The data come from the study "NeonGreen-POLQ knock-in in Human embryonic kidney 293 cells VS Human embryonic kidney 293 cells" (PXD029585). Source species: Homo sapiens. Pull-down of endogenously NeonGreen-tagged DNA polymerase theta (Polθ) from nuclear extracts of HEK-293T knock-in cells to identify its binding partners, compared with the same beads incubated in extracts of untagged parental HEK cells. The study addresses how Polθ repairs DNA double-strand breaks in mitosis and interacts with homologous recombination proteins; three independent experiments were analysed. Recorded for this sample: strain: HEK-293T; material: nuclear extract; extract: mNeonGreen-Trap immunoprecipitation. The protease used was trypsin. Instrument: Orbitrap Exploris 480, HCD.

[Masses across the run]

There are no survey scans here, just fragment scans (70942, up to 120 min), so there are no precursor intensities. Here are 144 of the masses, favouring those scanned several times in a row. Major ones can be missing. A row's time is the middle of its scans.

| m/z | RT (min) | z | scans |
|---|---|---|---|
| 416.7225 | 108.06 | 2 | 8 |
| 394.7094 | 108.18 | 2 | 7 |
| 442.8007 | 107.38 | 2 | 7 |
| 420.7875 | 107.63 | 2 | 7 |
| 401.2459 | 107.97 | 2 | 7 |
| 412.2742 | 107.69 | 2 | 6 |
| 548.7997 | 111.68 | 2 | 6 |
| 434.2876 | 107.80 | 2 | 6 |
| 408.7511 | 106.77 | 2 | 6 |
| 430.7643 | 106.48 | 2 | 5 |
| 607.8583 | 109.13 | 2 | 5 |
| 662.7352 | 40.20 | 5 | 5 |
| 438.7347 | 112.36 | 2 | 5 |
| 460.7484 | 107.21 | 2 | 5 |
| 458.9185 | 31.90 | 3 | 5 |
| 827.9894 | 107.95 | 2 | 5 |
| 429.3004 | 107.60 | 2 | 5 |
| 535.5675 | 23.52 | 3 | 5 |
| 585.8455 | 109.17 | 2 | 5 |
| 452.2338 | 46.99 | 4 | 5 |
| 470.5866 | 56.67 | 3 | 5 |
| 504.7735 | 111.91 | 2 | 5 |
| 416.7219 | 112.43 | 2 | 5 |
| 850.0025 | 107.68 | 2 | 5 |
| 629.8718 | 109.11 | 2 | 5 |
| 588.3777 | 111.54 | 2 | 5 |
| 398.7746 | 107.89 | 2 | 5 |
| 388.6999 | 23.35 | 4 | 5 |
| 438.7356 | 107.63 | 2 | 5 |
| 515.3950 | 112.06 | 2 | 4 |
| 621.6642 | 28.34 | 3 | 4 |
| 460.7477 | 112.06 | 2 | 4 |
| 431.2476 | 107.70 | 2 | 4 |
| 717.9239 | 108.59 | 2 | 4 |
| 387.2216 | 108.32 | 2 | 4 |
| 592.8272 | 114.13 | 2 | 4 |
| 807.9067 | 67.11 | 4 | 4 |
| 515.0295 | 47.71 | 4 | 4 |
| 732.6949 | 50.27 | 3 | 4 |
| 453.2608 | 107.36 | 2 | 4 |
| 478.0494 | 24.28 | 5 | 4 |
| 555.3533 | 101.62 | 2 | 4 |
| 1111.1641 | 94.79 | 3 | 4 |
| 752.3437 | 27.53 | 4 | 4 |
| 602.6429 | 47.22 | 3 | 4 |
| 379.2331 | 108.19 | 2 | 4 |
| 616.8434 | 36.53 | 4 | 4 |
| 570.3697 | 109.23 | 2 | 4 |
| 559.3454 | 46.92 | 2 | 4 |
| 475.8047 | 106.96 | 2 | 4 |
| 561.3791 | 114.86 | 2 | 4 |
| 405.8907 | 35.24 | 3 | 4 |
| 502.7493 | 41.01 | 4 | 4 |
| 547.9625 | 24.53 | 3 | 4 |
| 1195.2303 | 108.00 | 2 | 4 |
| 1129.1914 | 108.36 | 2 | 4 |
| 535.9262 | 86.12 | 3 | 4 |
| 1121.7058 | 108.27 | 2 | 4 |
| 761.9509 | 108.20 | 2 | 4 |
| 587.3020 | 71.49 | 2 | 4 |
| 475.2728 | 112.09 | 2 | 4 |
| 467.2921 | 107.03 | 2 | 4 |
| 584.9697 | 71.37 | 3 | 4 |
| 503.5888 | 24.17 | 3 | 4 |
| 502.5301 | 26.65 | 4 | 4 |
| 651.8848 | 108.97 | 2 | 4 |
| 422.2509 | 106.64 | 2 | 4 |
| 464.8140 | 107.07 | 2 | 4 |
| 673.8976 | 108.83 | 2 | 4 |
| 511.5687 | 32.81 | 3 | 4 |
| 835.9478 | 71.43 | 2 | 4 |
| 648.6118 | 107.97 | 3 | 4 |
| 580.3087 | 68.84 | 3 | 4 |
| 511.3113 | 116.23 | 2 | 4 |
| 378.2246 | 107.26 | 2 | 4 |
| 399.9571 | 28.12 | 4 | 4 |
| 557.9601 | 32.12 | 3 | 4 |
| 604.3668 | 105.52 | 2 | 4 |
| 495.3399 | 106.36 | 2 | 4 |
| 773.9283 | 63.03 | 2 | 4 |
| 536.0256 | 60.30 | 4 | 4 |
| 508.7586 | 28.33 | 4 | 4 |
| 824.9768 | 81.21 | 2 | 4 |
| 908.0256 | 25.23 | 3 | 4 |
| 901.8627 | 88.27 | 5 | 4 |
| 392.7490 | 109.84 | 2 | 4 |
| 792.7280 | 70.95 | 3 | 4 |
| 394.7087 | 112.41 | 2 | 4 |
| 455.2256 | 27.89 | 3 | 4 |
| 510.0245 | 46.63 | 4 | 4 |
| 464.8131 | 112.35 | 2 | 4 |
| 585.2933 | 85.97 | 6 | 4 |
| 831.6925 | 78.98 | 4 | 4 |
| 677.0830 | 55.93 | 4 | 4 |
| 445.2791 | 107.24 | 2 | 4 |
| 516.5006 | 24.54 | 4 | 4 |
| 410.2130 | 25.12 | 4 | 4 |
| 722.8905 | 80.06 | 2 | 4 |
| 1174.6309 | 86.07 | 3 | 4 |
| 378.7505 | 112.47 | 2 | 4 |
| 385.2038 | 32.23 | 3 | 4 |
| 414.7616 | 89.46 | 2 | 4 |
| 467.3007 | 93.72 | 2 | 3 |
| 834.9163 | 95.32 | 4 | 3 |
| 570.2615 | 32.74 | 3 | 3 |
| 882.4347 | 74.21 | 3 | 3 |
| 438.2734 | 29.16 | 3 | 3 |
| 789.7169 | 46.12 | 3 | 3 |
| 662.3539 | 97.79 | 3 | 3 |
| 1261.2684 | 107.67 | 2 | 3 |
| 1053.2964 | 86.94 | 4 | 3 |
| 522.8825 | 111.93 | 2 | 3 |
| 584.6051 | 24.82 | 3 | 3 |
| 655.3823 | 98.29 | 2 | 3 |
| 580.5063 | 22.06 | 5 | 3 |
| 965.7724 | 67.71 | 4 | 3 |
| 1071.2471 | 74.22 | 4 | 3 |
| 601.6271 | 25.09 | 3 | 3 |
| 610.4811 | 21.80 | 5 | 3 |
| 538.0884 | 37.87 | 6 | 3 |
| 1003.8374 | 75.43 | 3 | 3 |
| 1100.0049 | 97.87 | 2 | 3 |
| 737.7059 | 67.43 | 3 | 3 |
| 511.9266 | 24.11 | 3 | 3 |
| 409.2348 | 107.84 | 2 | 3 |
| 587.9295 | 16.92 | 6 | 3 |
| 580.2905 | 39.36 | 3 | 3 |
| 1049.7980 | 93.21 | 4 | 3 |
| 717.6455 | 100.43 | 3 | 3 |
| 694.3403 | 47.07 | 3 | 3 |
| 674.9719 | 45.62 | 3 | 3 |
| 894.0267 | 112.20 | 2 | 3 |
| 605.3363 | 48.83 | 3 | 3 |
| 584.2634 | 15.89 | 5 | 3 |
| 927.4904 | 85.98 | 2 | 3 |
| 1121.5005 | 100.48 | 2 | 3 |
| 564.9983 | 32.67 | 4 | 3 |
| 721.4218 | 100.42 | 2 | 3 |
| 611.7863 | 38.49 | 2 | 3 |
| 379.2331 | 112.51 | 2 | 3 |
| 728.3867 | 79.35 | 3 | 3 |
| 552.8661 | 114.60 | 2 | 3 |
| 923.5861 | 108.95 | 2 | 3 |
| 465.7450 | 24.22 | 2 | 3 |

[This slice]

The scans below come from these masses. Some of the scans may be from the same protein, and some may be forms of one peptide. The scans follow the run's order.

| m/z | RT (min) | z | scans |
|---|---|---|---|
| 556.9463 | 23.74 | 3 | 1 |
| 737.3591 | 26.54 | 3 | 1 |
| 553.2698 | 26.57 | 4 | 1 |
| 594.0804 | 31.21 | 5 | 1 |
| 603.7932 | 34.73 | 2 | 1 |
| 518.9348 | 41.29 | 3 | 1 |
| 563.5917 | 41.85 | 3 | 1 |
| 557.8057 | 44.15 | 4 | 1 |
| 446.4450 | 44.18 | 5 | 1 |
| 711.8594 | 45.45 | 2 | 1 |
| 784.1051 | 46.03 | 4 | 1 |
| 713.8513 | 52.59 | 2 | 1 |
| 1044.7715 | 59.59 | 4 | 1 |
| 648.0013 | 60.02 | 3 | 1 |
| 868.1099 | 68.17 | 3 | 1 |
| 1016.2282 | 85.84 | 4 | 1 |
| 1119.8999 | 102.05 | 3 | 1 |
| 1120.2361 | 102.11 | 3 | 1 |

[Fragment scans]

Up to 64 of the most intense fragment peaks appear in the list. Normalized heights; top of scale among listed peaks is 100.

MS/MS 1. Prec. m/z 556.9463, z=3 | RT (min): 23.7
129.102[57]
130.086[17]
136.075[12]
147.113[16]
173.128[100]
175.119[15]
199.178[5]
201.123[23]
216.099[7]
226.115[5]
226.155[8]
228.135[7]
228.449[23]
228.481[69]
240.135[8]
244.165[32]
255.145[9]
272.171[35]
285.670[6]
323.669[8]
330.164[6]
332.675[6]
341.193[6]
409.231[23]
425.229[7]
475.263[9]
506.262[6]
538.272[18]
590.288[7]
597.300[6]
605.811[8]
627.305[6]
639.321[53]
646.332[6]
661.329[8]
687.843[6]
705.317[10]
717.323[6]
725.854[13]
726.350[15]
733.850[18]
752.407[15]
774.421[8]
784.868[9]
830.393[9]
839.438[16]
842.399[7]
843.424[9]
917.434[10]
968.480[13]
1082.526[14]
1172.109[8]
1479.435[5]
Top candidate: SLEEKNESLTEHPR
Confidence: confident, 99%
Alternatives: none
Peak assignments: 173.128 = a(2)+, 175.119 = y(1)+, 201.123 = b(2)+, 255.145 = y(2)-NH3+, 272.171 = y(2)+, 330.164 = b(3)+, 409.231 = y(3)+, 538.272 = y(4)+, 597.300 = y(10)-NH3++, 605.811 = y(10)++, 639.321 = y(5)+, 661.329 = y(11)-H2O++, 725.854 = y(12)-H2O++, 726.350 = y(12)-NH3++, 752.407 = y(6)+, 830.393 = b(7)+, 839.438 = y(7)+, 917.434 = b(8)+, 968.480 = y(8)+, 1082.526 = y(9)+

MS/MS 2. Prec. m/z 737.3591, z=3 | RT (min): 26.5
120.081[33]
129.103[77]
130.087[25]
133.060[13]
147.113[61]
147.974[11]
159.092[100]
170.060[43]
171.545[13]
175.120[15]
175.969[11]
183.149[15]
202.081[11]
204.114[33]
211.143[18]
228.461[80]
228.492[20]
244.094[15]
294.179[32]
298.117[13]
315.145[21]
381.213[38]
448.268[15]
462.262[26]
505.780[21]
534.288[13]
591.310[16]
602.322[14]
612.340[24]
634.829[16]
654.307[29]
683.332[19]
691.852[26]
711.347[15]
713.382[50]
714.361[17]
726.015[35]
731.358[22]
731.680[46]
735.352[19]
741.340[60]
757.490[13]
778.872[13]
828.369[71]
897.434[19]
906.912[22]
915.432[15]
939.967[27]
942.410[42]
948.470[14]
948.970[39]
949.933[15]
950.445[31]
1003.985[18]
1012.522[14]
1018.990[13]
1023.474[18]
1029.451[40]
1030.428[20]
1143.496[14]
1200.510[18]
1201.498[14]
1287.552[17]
Top candidate: WQNRKPLSGNSNSSGSESFK
Confidence: confident, 99%
Alternatives: none
Peak assignments: 120.081 = Imm-F, 129.103 = y(1)-H2O+, 130.087 = y(1)-NH3+, 147.113 = y(1)+, 159.092 = Imm-W, 183.149 = internal PL-CO, 202.081 = internal NS, 211.143 = internal PL, 294.179 = y(2)+, 298.117 = b(2)-NH3+, 315.145 = b(2)+, 381.213 = y(3)+, 462.262 = b(7)++, 505.780 = b(8)++, 534.288 = b(9)++, 591.310 = b(10)++, 634.829 = b(11)++, 654.307 = y(6)+, 683.332 = b(12)-NH3++, 691.852 = b(12)++, 713.382 = b(5)+, 731.358 = parent-H2O+++, 731.680 = parent-NH3+++, 735.352 = b(13)++, 741.340 = y(7)+, 778.872 = b(14)++, 828.369 = y(8)+, 906.912 = b(17)-NH3++, 915.432 = b(17)++, 939.967 = y(18)-NH3++, 942.410 = y(9)+, 948.470 = y(18)++, 949.933 = b(18)-H2O++, 950.445 = b(18)-NH3++, 1003.985 = y(19)-NH3++, 1023.474 = b(19)-H2O++, 1029.451 = y(10)+, 1143.496 = y(11)+, 1200.510 = y(12)+, 1287.552 = y(13)+

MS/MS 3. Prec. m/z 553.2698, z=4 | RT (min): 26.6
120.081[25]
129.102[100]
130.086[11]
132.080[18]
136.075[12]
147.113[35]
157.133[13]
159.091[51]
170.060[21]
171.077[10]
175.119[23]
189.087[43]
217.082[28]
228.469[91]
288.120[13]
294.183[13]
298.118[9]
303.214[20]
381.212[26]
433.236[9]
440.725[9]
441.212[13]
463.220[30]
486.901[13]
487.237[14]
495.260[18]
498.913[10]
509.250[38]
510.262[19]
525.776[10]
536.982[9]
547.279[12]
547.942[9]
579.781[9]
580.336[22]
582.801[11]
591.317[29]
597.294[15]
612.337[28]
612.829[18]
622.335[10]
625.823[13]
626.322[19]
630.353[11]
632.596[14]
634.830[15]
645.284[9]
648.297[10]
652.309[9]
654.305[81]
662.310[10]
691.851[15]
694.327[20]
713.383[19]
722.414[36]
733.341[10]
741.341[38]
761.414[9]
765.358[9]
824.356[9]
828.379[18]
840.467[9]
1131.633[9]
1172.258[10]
The same neutral mass as scan 2, at another charge and at about the same time. Recurring here: that scan's b(11)++, b(12)++, y(1)+, y(2)+, y(3)+, y(6)+, y(7)+ and y(8)+.
Top candidate: WQNRKPLSGNSNSSGSESFK
Confidence: confident, 99%
Alternatives: none
Peak assignments: 120.081 = Imm-F, 129.102 = y(1)-H2O+, 130.086 = y(1)-NH3+, 147.113 = y(1)+, 159.091 = Imm-W, 294.183 = y(2)+, 298.118 = b(2)-NH3+, 381.212 = y(3)+, 510.262 = y(4)+, 525.776 = b(9)-NH3++, 582.801 = b(10)-NH3++, 591.317 = b(10)++, 597.294 = y(5)+, 625.823 = b(11)-H2O++, 626.322 = b(11)-NH3++, 634.830 = b(11)++, 654.305 = y(6)+, 691.851 = b(12)++, 713.383 = b(5)+, 741.341 = y(7)+, 828.379 = y(8)+

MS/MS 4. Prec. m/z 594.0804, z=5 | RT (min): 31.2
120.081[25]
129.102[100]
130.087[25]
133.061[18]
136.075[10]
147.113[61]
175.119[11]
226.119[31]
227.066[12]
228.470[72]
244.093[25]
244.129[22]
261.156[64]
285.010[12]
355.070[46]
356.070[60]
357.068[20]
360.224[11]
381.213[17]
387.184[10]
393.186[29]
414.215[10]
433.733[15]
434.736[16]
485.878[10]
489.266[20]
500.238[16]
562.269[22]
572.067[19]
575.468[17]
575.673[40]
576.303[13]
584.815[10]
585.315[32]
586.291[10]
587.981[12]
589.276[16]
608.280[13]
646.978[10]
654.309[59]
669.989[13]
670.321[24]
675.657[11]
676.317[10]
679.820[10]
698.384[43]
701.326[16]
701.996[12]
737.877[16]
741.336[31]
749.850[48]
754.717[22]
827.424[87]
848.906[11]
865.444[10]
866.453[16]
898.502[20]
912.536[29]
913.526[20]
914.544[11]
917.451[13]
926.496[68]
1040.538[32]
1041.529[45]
Relative to scan 2, the neutral mass is about 756.31 Da heavier. Recurring here: that scan's y(1)+, y(3)+, y(6)+ and y(7)+.
Top candidate: DQNENRWQNRKPLSGNSNSSGSESFK
Confidence: possible, 60%
Alternatives: none
Peak assignments: 120.081 = Imm-F, 129.102 = y(1)-H2O+, 130.087 = y(1)-NH3+, 147.113 = y(1)+, 227.066 = b(2)-NH3+, 244.093 = b(2)+, 381.213 = y(3)+, 654.309 = y(6)+, 675.657 = b(17)+++, 741.336 = y(7)+
Probable co-eluting peptide: LRAELDEVNK/2 at m/z 593.82, with 261.156 = y(2)+, 360.224 = y(3)+, 489.266 = y(4)+, 698.384 = b(6)+, 827.424 = b(7)+, 917.451 = y(8)+, 926.496 = b(8)+, 1040.538 = b(9)+

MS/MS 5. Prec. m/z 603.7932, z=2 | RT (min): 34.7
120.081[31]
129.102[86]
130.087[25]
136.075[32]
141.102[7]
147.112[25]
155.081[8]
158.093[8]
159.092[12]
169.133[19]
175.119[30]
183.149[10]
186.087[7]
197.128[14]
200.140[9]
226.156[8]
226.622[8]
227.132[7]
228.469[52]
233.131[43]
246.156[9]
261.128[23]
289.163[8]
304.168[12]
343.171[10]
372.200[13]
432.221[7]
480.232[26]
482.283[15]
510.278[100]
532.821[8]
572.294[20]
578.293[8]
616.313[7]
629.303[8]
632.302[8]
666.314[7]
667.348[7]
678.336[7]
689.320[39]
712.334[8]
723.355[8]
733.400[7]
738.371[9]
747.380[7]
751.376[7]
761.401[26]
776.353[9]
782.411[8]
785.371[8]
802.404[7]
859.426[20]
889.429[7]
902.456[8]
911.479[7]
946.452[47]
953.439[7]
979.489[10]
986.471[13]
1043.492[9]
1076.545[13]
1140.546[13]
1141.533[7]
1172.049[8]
Top candidate: M[+15.9949]LSGIGAEGEAR
Confidence: confident, 99%
Alternatives: none
Peak assignments: 158.093 = y(1)-NH3+, 175.119 = y(1)+, 197.128 = b(2)-CH4SO+, 233.131 = a(2)+, 246.156 = y(2)+, 261.128 = b(2)+, 432.221 = y(4)+, 632.302 = y(6)+, 689.320 = y(7)+, 785.371 = y(8)-NH3+, 802.404 = y(8)+, 859.426 = y(9)+, 946.452 = y(10)+

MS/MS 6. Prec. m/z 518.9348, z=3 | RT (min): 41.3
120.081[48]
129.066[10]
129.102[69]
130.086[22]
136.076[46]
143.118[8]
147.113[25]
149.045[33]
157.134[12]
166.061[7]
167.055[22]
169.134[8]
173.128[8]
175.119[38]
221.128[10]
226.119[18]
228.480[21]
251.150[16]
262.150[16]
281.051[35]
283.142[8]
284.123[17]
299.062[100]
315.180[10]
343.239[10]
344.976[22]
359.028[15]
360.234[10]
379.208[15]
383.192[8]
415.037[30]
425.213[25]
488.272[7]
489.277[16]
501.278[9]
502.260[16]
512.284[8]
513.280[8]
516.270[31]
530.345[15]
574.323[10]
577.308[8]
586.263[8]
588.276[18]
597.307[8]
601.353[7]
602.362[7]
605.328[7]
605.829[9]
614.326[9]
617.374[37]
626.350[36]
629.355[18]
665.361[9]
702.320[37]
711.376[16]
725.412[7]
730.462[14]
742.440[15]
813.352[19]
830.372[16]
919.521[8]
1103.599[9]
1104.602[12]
Top candidate: KTLPADVQNYYSR
Confidence: confident, 99%
Alternatives: none
Peak assignments: 136.076 = Imm-Y, 175.119 = y(1)+, 262.150 = y(2)+, 284.123 = internal PAD, 383.192 = internal PADV, 425.213 = y(3)+, 588.276 = y(4)+, 626.350 = b(6)+, 702.320 = y(5)+, 725.412 = b(7)+, 813.352 = y(6)-NH3+, 830.372 = y(6)+
Probable co-eluting peptide: IHQHILPQGQGMLSGIGRK/4 at m/z 518.29, with 147.113 = y(1)+, 251.150 = b(2)+, 360.234 = y(3)+, 379.208 = b(3)+, 516.270 = b(4)+, 617.374 = y(6)+, 629.355 = b(5)+, 742.440 = b(6)+, 1103.599 = y(11)+

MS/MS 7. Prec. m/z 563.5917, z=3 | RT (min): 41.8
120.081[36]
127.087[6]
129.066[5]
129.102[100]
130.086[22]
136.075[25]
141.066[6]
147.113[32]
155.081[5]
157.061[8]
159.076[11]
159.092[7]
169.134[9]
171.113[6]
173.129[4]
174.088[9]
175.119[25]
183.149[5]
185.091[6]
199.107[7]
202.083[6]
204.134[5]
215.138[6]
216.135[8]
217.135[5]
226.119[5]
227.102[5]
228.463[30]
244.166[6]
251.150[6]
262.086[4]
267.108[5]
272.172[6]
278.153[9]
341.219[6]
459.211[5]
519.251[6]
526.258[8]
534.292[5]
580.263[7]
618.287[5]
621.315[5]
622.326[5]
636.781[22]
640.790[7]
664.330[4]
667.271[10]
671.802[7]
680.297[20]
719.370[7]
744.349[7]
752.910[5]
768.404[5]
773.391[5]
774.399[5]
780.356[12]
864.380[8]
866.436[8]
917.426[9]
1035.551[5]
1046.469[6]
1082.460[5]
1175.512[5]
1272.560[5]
Top candidate: NSKSPEEHLEEMMK
Confidence: confident, 99%
Alternatives: none
Peak assignments: 129.102 = y(1)-H2O+, 130.086 = y(1)-NH3+, 147.113 = y(1)+, 174.088 = a(2)+, 202.083 = b(2)+, 278.153 = y(2)+, 459.211 = y(7)++, 636.781 = y(10)++, 640.790 = b(11)++, 667.271 = y(5)+, 680.297 = y(11)++, 744.349 = y(12)++, 780.356 = y(6)+, 917.426 = y(7)+, 1046.469 = y(8)+, 1175.512 = y(9)+, 1272.560 = y(10)+

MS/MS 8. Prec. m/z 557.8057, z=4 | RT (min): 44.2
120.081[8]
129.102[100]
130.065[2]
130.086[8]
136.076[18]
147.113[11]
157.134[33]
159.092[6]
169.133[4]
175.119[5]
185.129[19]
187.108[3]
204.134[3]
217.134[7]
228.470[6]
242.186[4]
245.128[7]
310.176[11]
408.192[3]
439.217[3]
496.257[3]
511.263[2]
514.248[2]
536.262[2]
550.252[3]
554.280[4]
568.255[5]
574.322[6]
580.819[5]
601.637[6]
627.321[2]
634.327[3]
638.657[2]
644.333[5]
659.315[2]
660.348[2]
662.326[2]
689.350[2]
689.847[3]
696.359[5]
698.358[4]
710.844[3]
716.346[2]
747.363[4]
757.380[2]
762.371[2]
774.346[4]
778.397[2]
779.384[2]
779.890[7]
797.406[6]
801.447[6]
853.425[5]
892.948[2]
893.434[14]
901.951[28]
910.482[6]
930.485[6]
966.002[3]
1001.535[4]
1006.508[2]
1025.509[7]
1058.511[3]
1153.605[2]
Top candidate: LAIKPFYQNKDITKEEYK
Confidence: confident, 99%
Alternatives: none
Peak assignments: 120.081 = Imm-F, 129.102 = y(1)-H2O+, 130.086 = y(1)-NH3+, 136.076 = Imm-Y, 147.113 = y(1)+, 157.134 = a(2)+, 185.129 = b(2)+, 217.134 = internal PF-CO, 242.186 = internal IK, 245.128 = internal PF, 310.176 = y(2)+, 408.192 = internal PFY, 439.217 = y(3)+, 550.252 = y(4)-H2O+, 568.255 = y(4)+, 601.637 = y(14)+++, 634.327 = y(10)++, 644.333 = y(15)+++, 689.350 = y(11)-H2O++, 689.847 = y(11)-NH3++, 696.359 = y(5)+, 698.358 = y(11)++, 779.384 = y(6)-H2O+, 779.890 = y(12)++, 797.406 = y(6)+, 853.425 = y(13)++, 892.948 = y(14)-H2O++, 893.434 = y(14)-NH3++, 901.951 = y(14)++, 910.482 = y(7)+, 966.002 = y(15)++, 1025.509 = y(8)+, 1153.605 = y(9)+

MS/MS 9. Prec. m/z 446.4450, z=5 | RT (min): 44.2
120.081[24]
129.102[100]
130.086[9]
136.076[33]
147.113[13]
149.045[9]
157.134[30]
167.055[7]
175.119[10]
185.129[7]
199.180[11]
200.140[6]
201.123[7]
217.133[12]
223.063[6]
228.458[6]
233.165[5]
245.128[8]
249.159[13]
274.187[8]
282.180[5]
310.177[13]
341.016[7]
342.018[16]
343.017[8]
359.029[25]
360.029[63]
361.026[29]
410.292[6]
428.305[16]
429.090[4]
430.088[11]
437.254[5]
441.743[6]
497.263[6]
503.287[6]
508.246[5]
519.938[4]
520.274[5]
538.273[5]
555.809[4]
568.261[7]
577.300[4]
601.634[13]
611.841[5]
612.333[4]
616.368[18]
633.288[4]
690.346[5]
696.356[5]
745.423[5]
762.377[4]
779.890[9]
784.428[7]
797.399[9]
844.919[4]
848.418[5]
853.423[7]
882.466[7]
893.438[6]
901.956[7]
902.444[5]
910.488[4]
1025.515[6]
The same neutral mass as scan 8, at another charge and at about the same time. Recurring here: that scan's y(5)+, y(6)+, y(7)+, y(8)+, y(12)++, y(13)++, y(14)++ and y(14)+++.
Top candidate: LAIKPFYQNKDITKEEYK
Confidence: confident, 99%
Alternatives: none
Peak assignments: 120.081 = Imm-F, 129.102 = y(1)-H2O+, 130.086 = y(1)-NH3+, 136.076 = Imm-Y, 147.113 = y(1)+, 157.134 = a(2)+, 185.129 = b(2)+, 310.177 = y(2)+, 568.261 = y(4)+, 577.300 = y(9)++, 601.634 = y(14)+++, 696.356 = y(5)+, 779.890 = y(12)++, 797.399 = y(6)+, 844.919 = y(13)-NH3++, 853.423 = y(13)++, 893.438 = y(14)-NH3++, 901.956 = y(14)++, 910.488 = y(7)+, 1025.515 = y(8)+

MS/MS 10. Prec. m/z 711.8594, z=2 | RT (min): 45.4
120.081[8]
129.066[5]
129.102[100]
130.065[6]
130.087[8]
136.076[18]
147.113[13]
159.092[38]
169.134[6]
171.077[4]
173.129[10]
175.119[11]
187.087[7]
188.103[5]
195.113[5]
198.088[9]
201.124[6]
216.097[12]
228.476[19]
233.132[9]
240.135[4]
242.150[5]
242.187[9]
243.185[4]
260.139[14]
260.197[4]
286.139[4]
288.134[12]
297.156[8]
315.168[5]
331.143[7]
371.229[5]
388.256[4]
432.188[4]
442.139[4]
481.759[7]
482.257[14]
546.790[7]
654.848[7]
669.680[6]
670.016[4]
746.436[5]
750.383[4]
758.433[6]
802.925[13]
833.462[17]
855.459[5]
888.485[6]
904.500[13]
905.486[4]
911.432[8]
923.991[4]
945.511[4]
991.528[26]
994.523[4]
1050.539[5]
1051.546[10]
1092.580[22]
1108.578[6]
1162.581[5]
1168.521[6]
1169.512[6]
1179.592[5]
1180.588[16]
Top candidate: SGWTSASSWAVRK
Confidence: confident, 99%
Alternatives: none
Peak assignments: 129.102 = y(1)-H2O+, 130.087 = y(1)-NH3+, 147.113 = y(1)+, 159.092 = Imm-W, 331.143 = b(3)+, 432.188 = b(4)+, 546.790 = y(10)++, 746.436 = y(6)+, 833.462 = y(7)+, 904.500 = y(8)+, 991.528 = y(9)+, 1092.580 = y(10)+

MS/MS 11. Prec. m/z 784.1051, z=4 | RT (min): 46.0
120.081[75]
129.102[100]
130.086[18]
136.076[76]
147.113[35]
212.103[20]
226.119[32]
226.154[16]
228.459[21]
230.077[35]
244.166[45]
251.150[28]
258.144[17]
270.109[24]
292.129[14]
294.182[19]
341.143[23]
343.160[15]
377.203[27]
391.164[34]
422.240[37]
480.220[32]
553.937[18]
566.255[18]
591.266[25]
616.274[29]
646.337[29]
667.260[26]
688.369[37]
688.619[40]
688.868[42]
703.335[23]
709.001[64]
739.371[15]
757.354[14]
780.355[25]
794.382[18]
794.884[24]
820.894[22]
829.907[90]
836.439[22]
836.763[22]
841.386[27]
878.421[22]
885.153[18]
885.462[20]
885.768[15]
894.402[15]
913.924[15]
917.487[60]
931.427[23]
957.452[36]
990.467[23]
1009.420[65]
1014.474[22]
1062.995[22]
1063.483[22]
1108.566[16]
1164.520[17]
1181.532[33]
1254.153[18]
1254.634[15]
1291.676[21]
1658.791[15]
Top candidate: NDIHLDADDPNSADKHRNDCPNWITEK
Confidence: confident, 99%
Alternatives: none
Peak assignments: 129.102 = y(1)-H2O+, 130.086 = y(1)-NH3+, 147.113 = y(1)+, 230.077 = b(2)+, 258.144 = y(2)-H2O+, 343.160 = b(3)+, 377.203 = y(3)+, 480.220 = b(4)+, 709.001 = y(18)+++, 820.894 = y(13)++, 878.421 = y(14)++, 894.402 = b(8)+, 913.924 = y(15)++, 957.452 = y(16)++, 990.467 = y(8)+, 1009.420 = b(9)+, 1014.474 = y(17)++, 1062.995 = y(18)++, 1063.483 = b(19)-H2O++

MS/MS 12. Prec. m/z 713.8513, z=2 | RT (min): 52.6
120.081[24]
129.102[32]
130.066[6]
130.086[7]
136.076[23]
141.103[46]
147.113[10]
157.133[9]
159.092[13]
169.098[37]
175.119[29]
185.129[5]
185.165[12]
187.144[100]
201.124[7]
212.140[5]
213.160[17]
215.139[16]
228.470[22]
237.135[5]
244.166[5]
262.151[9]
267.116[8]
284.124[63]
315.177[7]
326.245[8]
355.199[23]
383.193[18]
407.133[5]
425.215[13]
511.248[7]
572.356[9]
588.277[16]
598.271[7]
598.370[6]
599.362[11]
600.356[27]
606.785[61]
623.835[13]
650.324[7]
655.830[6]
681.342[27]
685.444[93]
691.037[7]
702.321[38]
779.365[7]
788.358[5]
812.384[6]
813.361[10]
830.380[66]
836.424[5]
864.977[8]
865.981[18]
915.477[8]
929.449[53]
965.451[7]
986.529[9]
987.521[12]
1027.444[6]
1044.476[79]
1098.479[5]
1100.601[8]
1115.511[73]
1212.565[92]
Against scan 6, the neutral mass is about 128.09 Da lighter. The peaks in common include scan 6's y(1)+, y(2)+, y(3)+, y(4)+, y(5)+ and y(6)+.
Top candidate: TLPADVQNYYSR
Confidence: confident, 99%
Alternatives: none
Peak assignments: 136.076 = Imm-Y, 141.103 = internal PA-CO, 169.098 = internal PA, 175.119 = y(1)+, 187.144 = a(2)+, 215.139 = b(2)+, 262.151 = y(2)+, 284.124 = internal PAD, 383.193 = internal PADV, 425.215 = y(3)+, 511.248 = internal PADVQ, 588.277 = y(4)+, 598.271 = y(10)-NH3++, 606.785 = y(10)++, 702.321 = y(5)+, 813.361 = y(6)-NH3+, 830.380 = y(6)+, 929.449 = y(7)+, 1027.444 = y(8)-NH3+, 1044.476 = y(8)+, 1098.479 = y(9)-NH3+, 1115.511 = y(9)+, 1212.565 = y(10)+

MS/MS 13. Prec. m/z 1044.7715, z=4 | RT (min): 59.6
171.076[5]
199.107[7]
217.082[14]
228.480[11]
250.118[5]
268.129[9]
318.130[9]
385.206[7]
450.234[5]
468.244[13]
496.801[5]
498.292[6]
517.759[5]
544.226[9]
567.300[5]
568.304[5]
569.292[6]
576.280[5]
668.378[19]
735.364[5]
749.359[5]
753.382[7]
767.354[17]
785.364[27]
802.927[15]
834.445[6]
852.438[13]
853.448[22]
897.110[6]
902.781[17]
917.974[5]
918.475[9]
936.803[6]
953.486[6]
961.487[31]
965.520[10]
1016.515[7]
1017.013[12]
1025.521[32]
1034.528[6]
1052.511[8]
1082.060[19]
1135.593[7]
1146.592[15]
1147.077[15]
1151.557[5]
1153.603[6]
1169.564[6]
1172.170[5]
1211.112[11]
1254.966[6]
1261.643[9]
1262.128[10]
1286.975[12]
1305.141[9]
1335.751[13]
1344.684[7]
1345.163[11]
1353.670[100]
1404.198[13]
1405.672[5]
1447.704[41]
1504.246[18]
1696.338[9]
Top candidate: TDTPPSSVPTSVISTPSTEEIQSETPGDAQGSPPELKRPR
Confidence: probable, 90%
Alternatives: none
Peak assignments: 199.107 = internal TP, 217.082 = b(2)+, 318.130 = b(3)+, 385.206 = internal SVPT, 468.244 = internal PPSSV, 496.801 = y(8)++, 498.292 = internal PTSVI, 544.226 = internal PSTEE, 569.292 = internal PSSVPT, 668.378 = y(12)++, 767.354 = b(8)-H2O+, 785.364 = b(8)+, 802.927 = y(15)++, 853.448 = y(16)++, 902.781 = y(25)+++, 917.974 = y(17)++, 918.475 = y(17)++ 13C, 961.487 = y(18)++, 1016.515 = y(19)-H2O++, 1017.013 = y(19)-NH3++, 1025.521 = y(19)++, 1082.060 = y(20)++, 1146.592 = y(21)++, 1151.557 = b(12)-H2O+, 1169.564 = b(12)+, 1211.112 = y(22)++, 1261.643 = y(23)++, 1286.975 = y(37)+++, 1305.141 = y(24)++, 1335.751 = y(12)+, 1344.684 = y(25)-H2O++, 1345.163 = y(25)-NH3++, 1353.670 = y(25)++, 1404.198 = y(26)++, 1447.704 = y(27)++, 1504.246 = y(28)++, 1696.338 = y(32)++

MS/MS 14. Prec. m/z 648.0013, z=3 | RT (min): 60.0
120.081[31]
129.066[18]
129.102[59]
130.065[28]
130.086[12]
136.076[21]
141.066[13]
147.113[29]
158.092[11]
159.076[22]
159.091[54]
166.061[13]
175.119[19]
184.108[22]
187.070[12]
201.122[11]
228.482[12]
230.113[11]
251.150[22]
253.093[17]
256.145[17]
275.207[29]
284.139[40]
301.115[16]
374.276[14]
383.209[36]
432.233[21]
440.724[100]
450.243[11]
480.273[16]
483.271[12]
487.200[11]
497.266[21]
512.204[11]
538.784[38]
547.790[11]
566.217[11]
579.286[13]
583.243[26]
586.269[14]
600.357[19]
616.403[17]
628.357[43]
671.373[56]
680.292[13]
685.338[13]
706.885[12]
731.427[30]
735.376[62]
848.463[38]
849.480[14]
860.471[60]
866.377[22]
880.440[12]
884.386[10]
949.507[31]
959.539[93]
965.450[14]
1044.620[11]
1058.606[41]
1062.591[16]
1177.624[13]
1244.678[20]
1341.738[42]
Top candidate: AGTGENAPWVVEDELVKK
Confidence: confident, 99%
Alternatives: none
Peak assignments: 129.066 = b(2)+, 129.102 = y(1)-H2O+, 130.086 = y(1)-NH3+, 141.066 = internal GT-H2O, 147.113 = y(1)+, 159.076 = internal GT, 159.091 = Imm-W, 187.070 = internal GE, 230.113 = b(3)+, 256.145 = internal PW-CO, 275.207 = y(2)+, 284.139 = internal PW, 301.115 = internal GEN, 374.276 = y(3)+, 383.209 = internal PWV, 480.273 = y(8)++, 487.200 = internal EDEL, 512.204 = b(6)-H2O+, 583.243 = b(7)-H2O+, 616.403 = y(5)+, 671.373 = y(11)++, 680.292 = b(8)-H2O+, 706.885 = y(12)++, 731.427 = y(6)+, 860.471 = y(7)+, 866.377 = b(9)-H2O+, 884.386 = b(9)+, 959.539 = y(8)+, 965.450 = b(10)-H2O+, 1058.606 = y(9)+, 1244.678 = y(10)+, 1341.738 = y(11)+

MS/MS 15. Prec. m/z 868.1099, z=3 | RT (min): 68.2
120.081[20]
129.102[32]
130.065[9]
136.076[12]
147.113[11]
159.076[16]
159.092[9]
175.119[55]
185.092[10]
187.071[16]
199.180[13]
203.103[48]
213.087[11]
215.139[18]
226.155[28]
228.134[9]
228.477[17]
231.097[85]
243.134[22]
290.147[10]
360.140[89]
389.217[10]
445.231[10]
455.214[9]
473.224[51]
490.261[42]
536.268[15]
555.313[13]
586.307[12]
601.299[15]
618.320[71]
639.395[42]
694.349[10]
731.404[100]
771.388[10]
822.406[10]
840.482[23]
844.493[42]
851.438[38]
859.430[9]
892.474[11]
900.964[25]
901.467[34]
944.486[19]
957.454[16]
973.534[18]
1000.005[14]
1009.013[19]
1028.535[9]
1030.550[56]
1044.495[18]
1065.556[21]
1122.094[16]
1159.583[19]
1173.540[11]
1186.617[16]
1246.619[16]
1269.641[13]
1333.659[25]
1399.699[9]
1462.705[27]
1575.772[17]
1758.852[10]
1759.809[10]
Top candidate: TEELIESPKLESSEGEIIQTVDR
Confidence: confident, 99%
Alternatives: none
Peak assignments: 159.076 = internal EG-CO, 175.119 = y(1)+, 185.092 = internal SP, 187.071 = internal EG, 203.103 = a(2)+, 213.087 = b(2)-H2O+, 215.139 = internal EL-CO, 226.155 = internal PK, 231.097 = b(2)+, 243.134 = internal EL, 290.147 = y(2)+, 360.140 = b(3)+, 389.217 = y(3)+, 445.231 = a(4)+, 455.214 = b(4)-H2O+, 473.224 = b(4)+, 490.261 = y(4)+, 555.313 = internal PKLES, 586.307 = b(5)+, 601.299 = y(5)-NH3+, 618.320 = y(5)+, 731.404 = y(6)+, 844.493 = y(7)+, 892.474 = y(16)-NH3++, 900.964 = y(16)++, 901.467 = y(16)++ 13C, 944.486 = y(17)++, 973.534 = y(8)+, 1000.005 = y(18)-H2O++, 1009.013 = y(18)++, 1030.550 = y(9)+, 1065.556 = y(19)++, 1122.094 = y(20)++, 1159.583 = y(10)+, 1186.617 = y(21)++, 1246.619 = y(11)+, 1269.641 = b(11)+, 1333.659 = y(12)+, 1462.705 = y(13)+, 1575.772 = y(14)+, 1758.852 = b(16)+

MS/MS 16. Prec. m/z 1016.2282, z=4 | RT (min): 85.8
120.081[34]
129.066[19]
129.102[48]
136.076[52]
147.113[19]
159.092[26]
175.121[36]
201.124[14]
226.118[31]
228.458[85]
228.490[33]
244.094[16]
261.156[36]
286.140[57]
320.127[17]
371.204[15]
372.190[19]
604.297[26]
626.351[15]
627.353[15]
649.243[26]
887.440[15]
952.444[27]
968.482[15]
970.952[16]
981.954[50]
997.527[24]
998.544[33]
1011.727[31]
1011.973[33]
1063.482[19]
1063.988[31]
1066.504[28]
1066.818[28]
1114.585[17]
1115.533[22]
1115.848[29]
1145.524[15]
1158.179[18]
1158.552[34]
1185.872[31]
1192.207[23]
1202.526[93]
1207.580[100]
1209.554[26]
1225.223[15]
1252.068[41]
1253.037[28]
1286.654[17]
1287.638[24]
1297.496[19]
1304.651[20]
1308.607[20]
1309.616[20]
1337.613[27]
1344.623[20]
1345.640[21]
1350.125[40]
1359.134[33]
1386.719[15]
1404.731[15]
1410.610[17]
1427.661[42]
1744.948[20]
Top candidate: FSWPFREPVTRDEAEDYYDVITHPMDFQTVQNK picked at isotope +1
Confidence: probable, 90%
Alternatives: none
Peak assignments: 120.081 = Imm-F, 129.102 = y(1)-H2O+, 136.076 = Imm-Y, 147.113 = y(1)+, 159.092 = Imm-W, 201.124 = internal VT, 261.156 = y(2)+, 371.204 = y(3)-H2O+, 372.190 = y(3)-NH3+, 604.297 = y(10)++, 981.954 = b(16)++, 1011.727 = parent-NH3++++, 1011.973 = parent-NH3++++ 13C, 1063.482 = b(17)++, 1063.988 = b(17)++ 13C, 1158.179 = b(28)+++, 1202.526 = b(19)++, 1207.580 = y(10)+, 1252.068 = b(20)++, 1308.607 = b(21)++, 1344.623 = y(11)+, 1350.125 = b(22)-H2O++, 1359.134 = b(22)++, 1427.661 = b(23)++

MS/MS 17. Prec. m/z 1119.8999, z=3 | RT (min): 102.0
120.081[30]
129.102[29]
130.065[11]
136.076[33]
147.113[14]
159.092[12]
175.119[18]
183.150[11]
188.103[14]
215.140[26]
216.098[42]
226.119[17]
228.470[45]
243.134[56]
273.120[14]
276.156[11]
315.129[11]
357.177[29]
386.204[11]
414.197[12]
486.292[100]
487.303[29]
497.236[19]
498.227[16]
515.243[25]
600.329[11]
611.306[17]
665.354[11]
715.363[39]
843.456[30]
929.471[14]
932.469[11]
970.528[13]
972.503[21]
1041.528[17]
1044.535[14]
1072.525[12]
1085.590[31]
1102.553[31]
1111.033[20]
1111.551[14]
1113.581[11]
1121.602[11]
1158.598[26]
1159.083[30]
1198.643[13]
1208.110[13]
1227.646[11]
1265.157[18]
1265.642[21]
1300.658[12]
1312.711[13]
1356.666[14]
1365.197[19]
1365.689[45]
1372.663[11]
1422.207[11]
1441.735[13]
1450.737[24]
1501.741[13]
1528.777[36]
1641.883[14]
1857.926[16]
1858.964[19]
Top candidate: LENTGIEANVLCLESEISENILEKGGDPLEK picked at isotope +1
Confidence: confident, 98%
Alternatives: none
Peak assignments: 129.102 = y(1)-H2O+, 147.113 = y(1)+, 188.103 = internal NT-CO, 215.140 = a(2)+, 216.098 = internal NT, 243.134 = b(2)+, 273.120 = internal NTG, 276.156 = y(2)+, 315.129 = internal EAN, 357.177 = b(3)+, 386.204 = internal NTGI, 414.197 = internal EANV, 486.292 = y(4)+, 497.236 = b(5)-H2O+, 498.227 = b(5)-NH3+, 515.243 = b(5)+, 611.306 = b(6)-NH3+, 715.363 = y(7)+, 843.456 = y(8)+, 929.471 = y(17)++, 972.503 = y(9)+, 1041.528 = b(10)+, 1085.590 = y(10)+, 1113.581 = parent-H2O+++, 1158.598 = y(21)++, 1208.110 = y(22)++, 1265.157 = y(23)++, 1300.658 = y(24)++, 1312.711 = y(12)+, 1356.666 = y(25)-NH3++, 1365.197 = y(25)++, 1365.689 = y(25)++ 13C, 1441.735 = y(13)+, 1528.777 = y(14)+, 1641.883 = y(15)+, 1857.926 = y(17)+

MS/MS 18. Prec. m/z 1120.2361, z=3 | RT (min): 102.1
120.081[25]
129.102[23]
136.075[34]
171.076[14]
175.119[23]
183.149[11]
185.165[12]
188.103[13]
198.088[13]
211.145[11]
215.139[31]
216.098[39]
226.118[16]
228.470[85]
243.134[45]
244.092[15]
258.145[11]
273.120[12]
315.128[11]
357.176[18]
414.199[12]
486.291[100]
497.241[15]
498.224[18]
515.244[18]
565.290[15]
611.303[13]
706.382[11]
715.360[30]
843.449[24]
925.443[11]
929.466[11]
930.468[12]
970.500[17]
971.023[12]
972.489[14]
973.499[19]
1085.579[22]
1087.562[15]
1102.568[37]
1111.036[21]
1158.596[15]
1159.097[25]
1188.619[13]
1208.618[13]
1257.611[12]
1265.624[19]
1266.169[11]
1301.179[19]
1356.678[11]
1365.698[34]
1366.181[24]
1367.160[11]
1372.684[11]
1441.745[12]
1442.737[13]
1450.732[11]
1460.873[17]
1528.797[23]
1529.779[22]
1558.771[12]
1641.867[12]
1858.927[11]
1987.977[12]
Top candidate: LENTGIEANVLCLESEISENILEKGGDPLEK picked at isotope +2
Confidence: probable, 85%
Alternatives: none
Peak assignments: 129.102 = y(1)-H2O+, 215.139 = a(2)+, 243.134 = b(2)+, 258.145 = y(2)-H2O+, 273.120 = internal NTG, 315.128 = internal EAN, 357.176 = b(3)+, 414.199 = internal EANV, 486.291 = y(4)+, 497.241 = b(5)-H2O+, 498.224 = b(5)-NH3+, 515.244 = b(5)+, 611.303 = b(6)-NH3+, 715.360 = y(7)+, 843.449 = y(8)+, 929.466 = y(17)++, 972.489 = y(9)+, 973.499 = y(9)+ 13C, 1085.579 = y(10)+, 1158.596 = y(21)++, 1159.097 = y(21)++ 13C, 1257.611 = b(12)+, 1356.678 = y(25)-NH3++, 1441.745 = y(13)+, 1442.737 = y(13)+ 13C, 1528.797 = y(14)+, 1641.867 = y(15)+

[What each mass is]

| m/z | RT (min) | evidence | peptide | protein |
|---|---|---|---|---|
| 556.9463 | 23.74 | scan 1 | SLEEKNESLTEHPR | SCAF11 |
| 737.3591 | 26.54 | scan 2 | WQNRKPLSGNSNSSGSESFK | SCAF11 |
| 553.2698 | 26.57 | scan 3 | WQNRKPLSGNSNSSGSESFK | SCAF11 |
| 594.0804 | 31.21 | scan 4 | DQNENRWQNRKPLSGNSNSSGSESFK (uncertain) | SCAF11, if the peptide is right |
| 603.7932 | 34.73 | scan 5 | M[+15.9949]LSGIGAEGEAR | CHAF1B |
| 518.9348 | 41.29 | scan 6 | KTLPADVQNYYSR | SCAF11 |
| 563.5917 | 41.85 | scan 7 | NSKSPEEHLEEMMK | BAZ1B |
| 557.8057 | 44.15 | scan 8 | LAIKPFYQNKDITKEEYK | SCAF11 |
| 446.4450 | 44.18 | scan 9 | LAIKPFYQNKDITKEEYK | SCAF11 |
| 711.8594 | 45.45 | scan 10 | SGWTSASSWAVRK | SCAF11 |
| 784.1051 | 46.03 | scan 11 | NDIHLDADDPNSADKHRNDCPNWITEK | SCAF11 |
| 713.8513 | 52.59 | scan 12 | TLPADVQNYYSR | SCAF11 |
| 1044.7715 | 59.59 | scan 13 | TDTPPSSVPTSVISTPSTEEIQSETPGDAQGSPPELKRPR | CHAF1B |
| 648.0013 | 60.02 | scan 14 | AGTGENAPWVVEDELVKK | BAZ1B |
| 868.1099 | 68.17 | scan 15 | TEELIESPKLESSEGEIIQTVDR | SCAF11 |
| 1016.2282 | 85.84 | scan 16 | FSWPFREPVTRDEAEDYYDVITHPMDFQTVQNK picked at isotope +1 | BAZ1B |
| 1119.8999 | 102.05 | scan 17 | LENTGIEANVLCLESEISENILEKGGDPLEK picked at isotope +1 | SCAF11 |
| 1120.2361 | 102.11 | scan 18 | LENTGIEANVLCLESEISENILEKGGDPLEK picked at isotope +2 | SCAF11 |

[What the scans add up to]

- Scans 1, 2, 3, 6, 8, 9, 10, 11, 12, 15, 17 and 18: 9 peptides of Protein SCAF11 (SCAF11, Q99590). These scans cover residues 495-525, 602-624, 680-693, 1001-1027, 1097-1116, 1140-1164 and 1389-1406 of its 1463 residues. Scan 4 may belong here too.
- Scans 5 and 13: 2 peptides of Chromatin assembly factor 1 subunit B (CHAF1B, Q13112). These scans cover residues 212-223 and 507-546 of its 559 residues.
- Scans 7, 14 and 16: 3 peptides of Tyrosine-protein kinase BAZ1B (BAZ1B, Q9UIG0). These scans cover residues 264-281, 358-371 and 1360-1392 of its 1483 residues.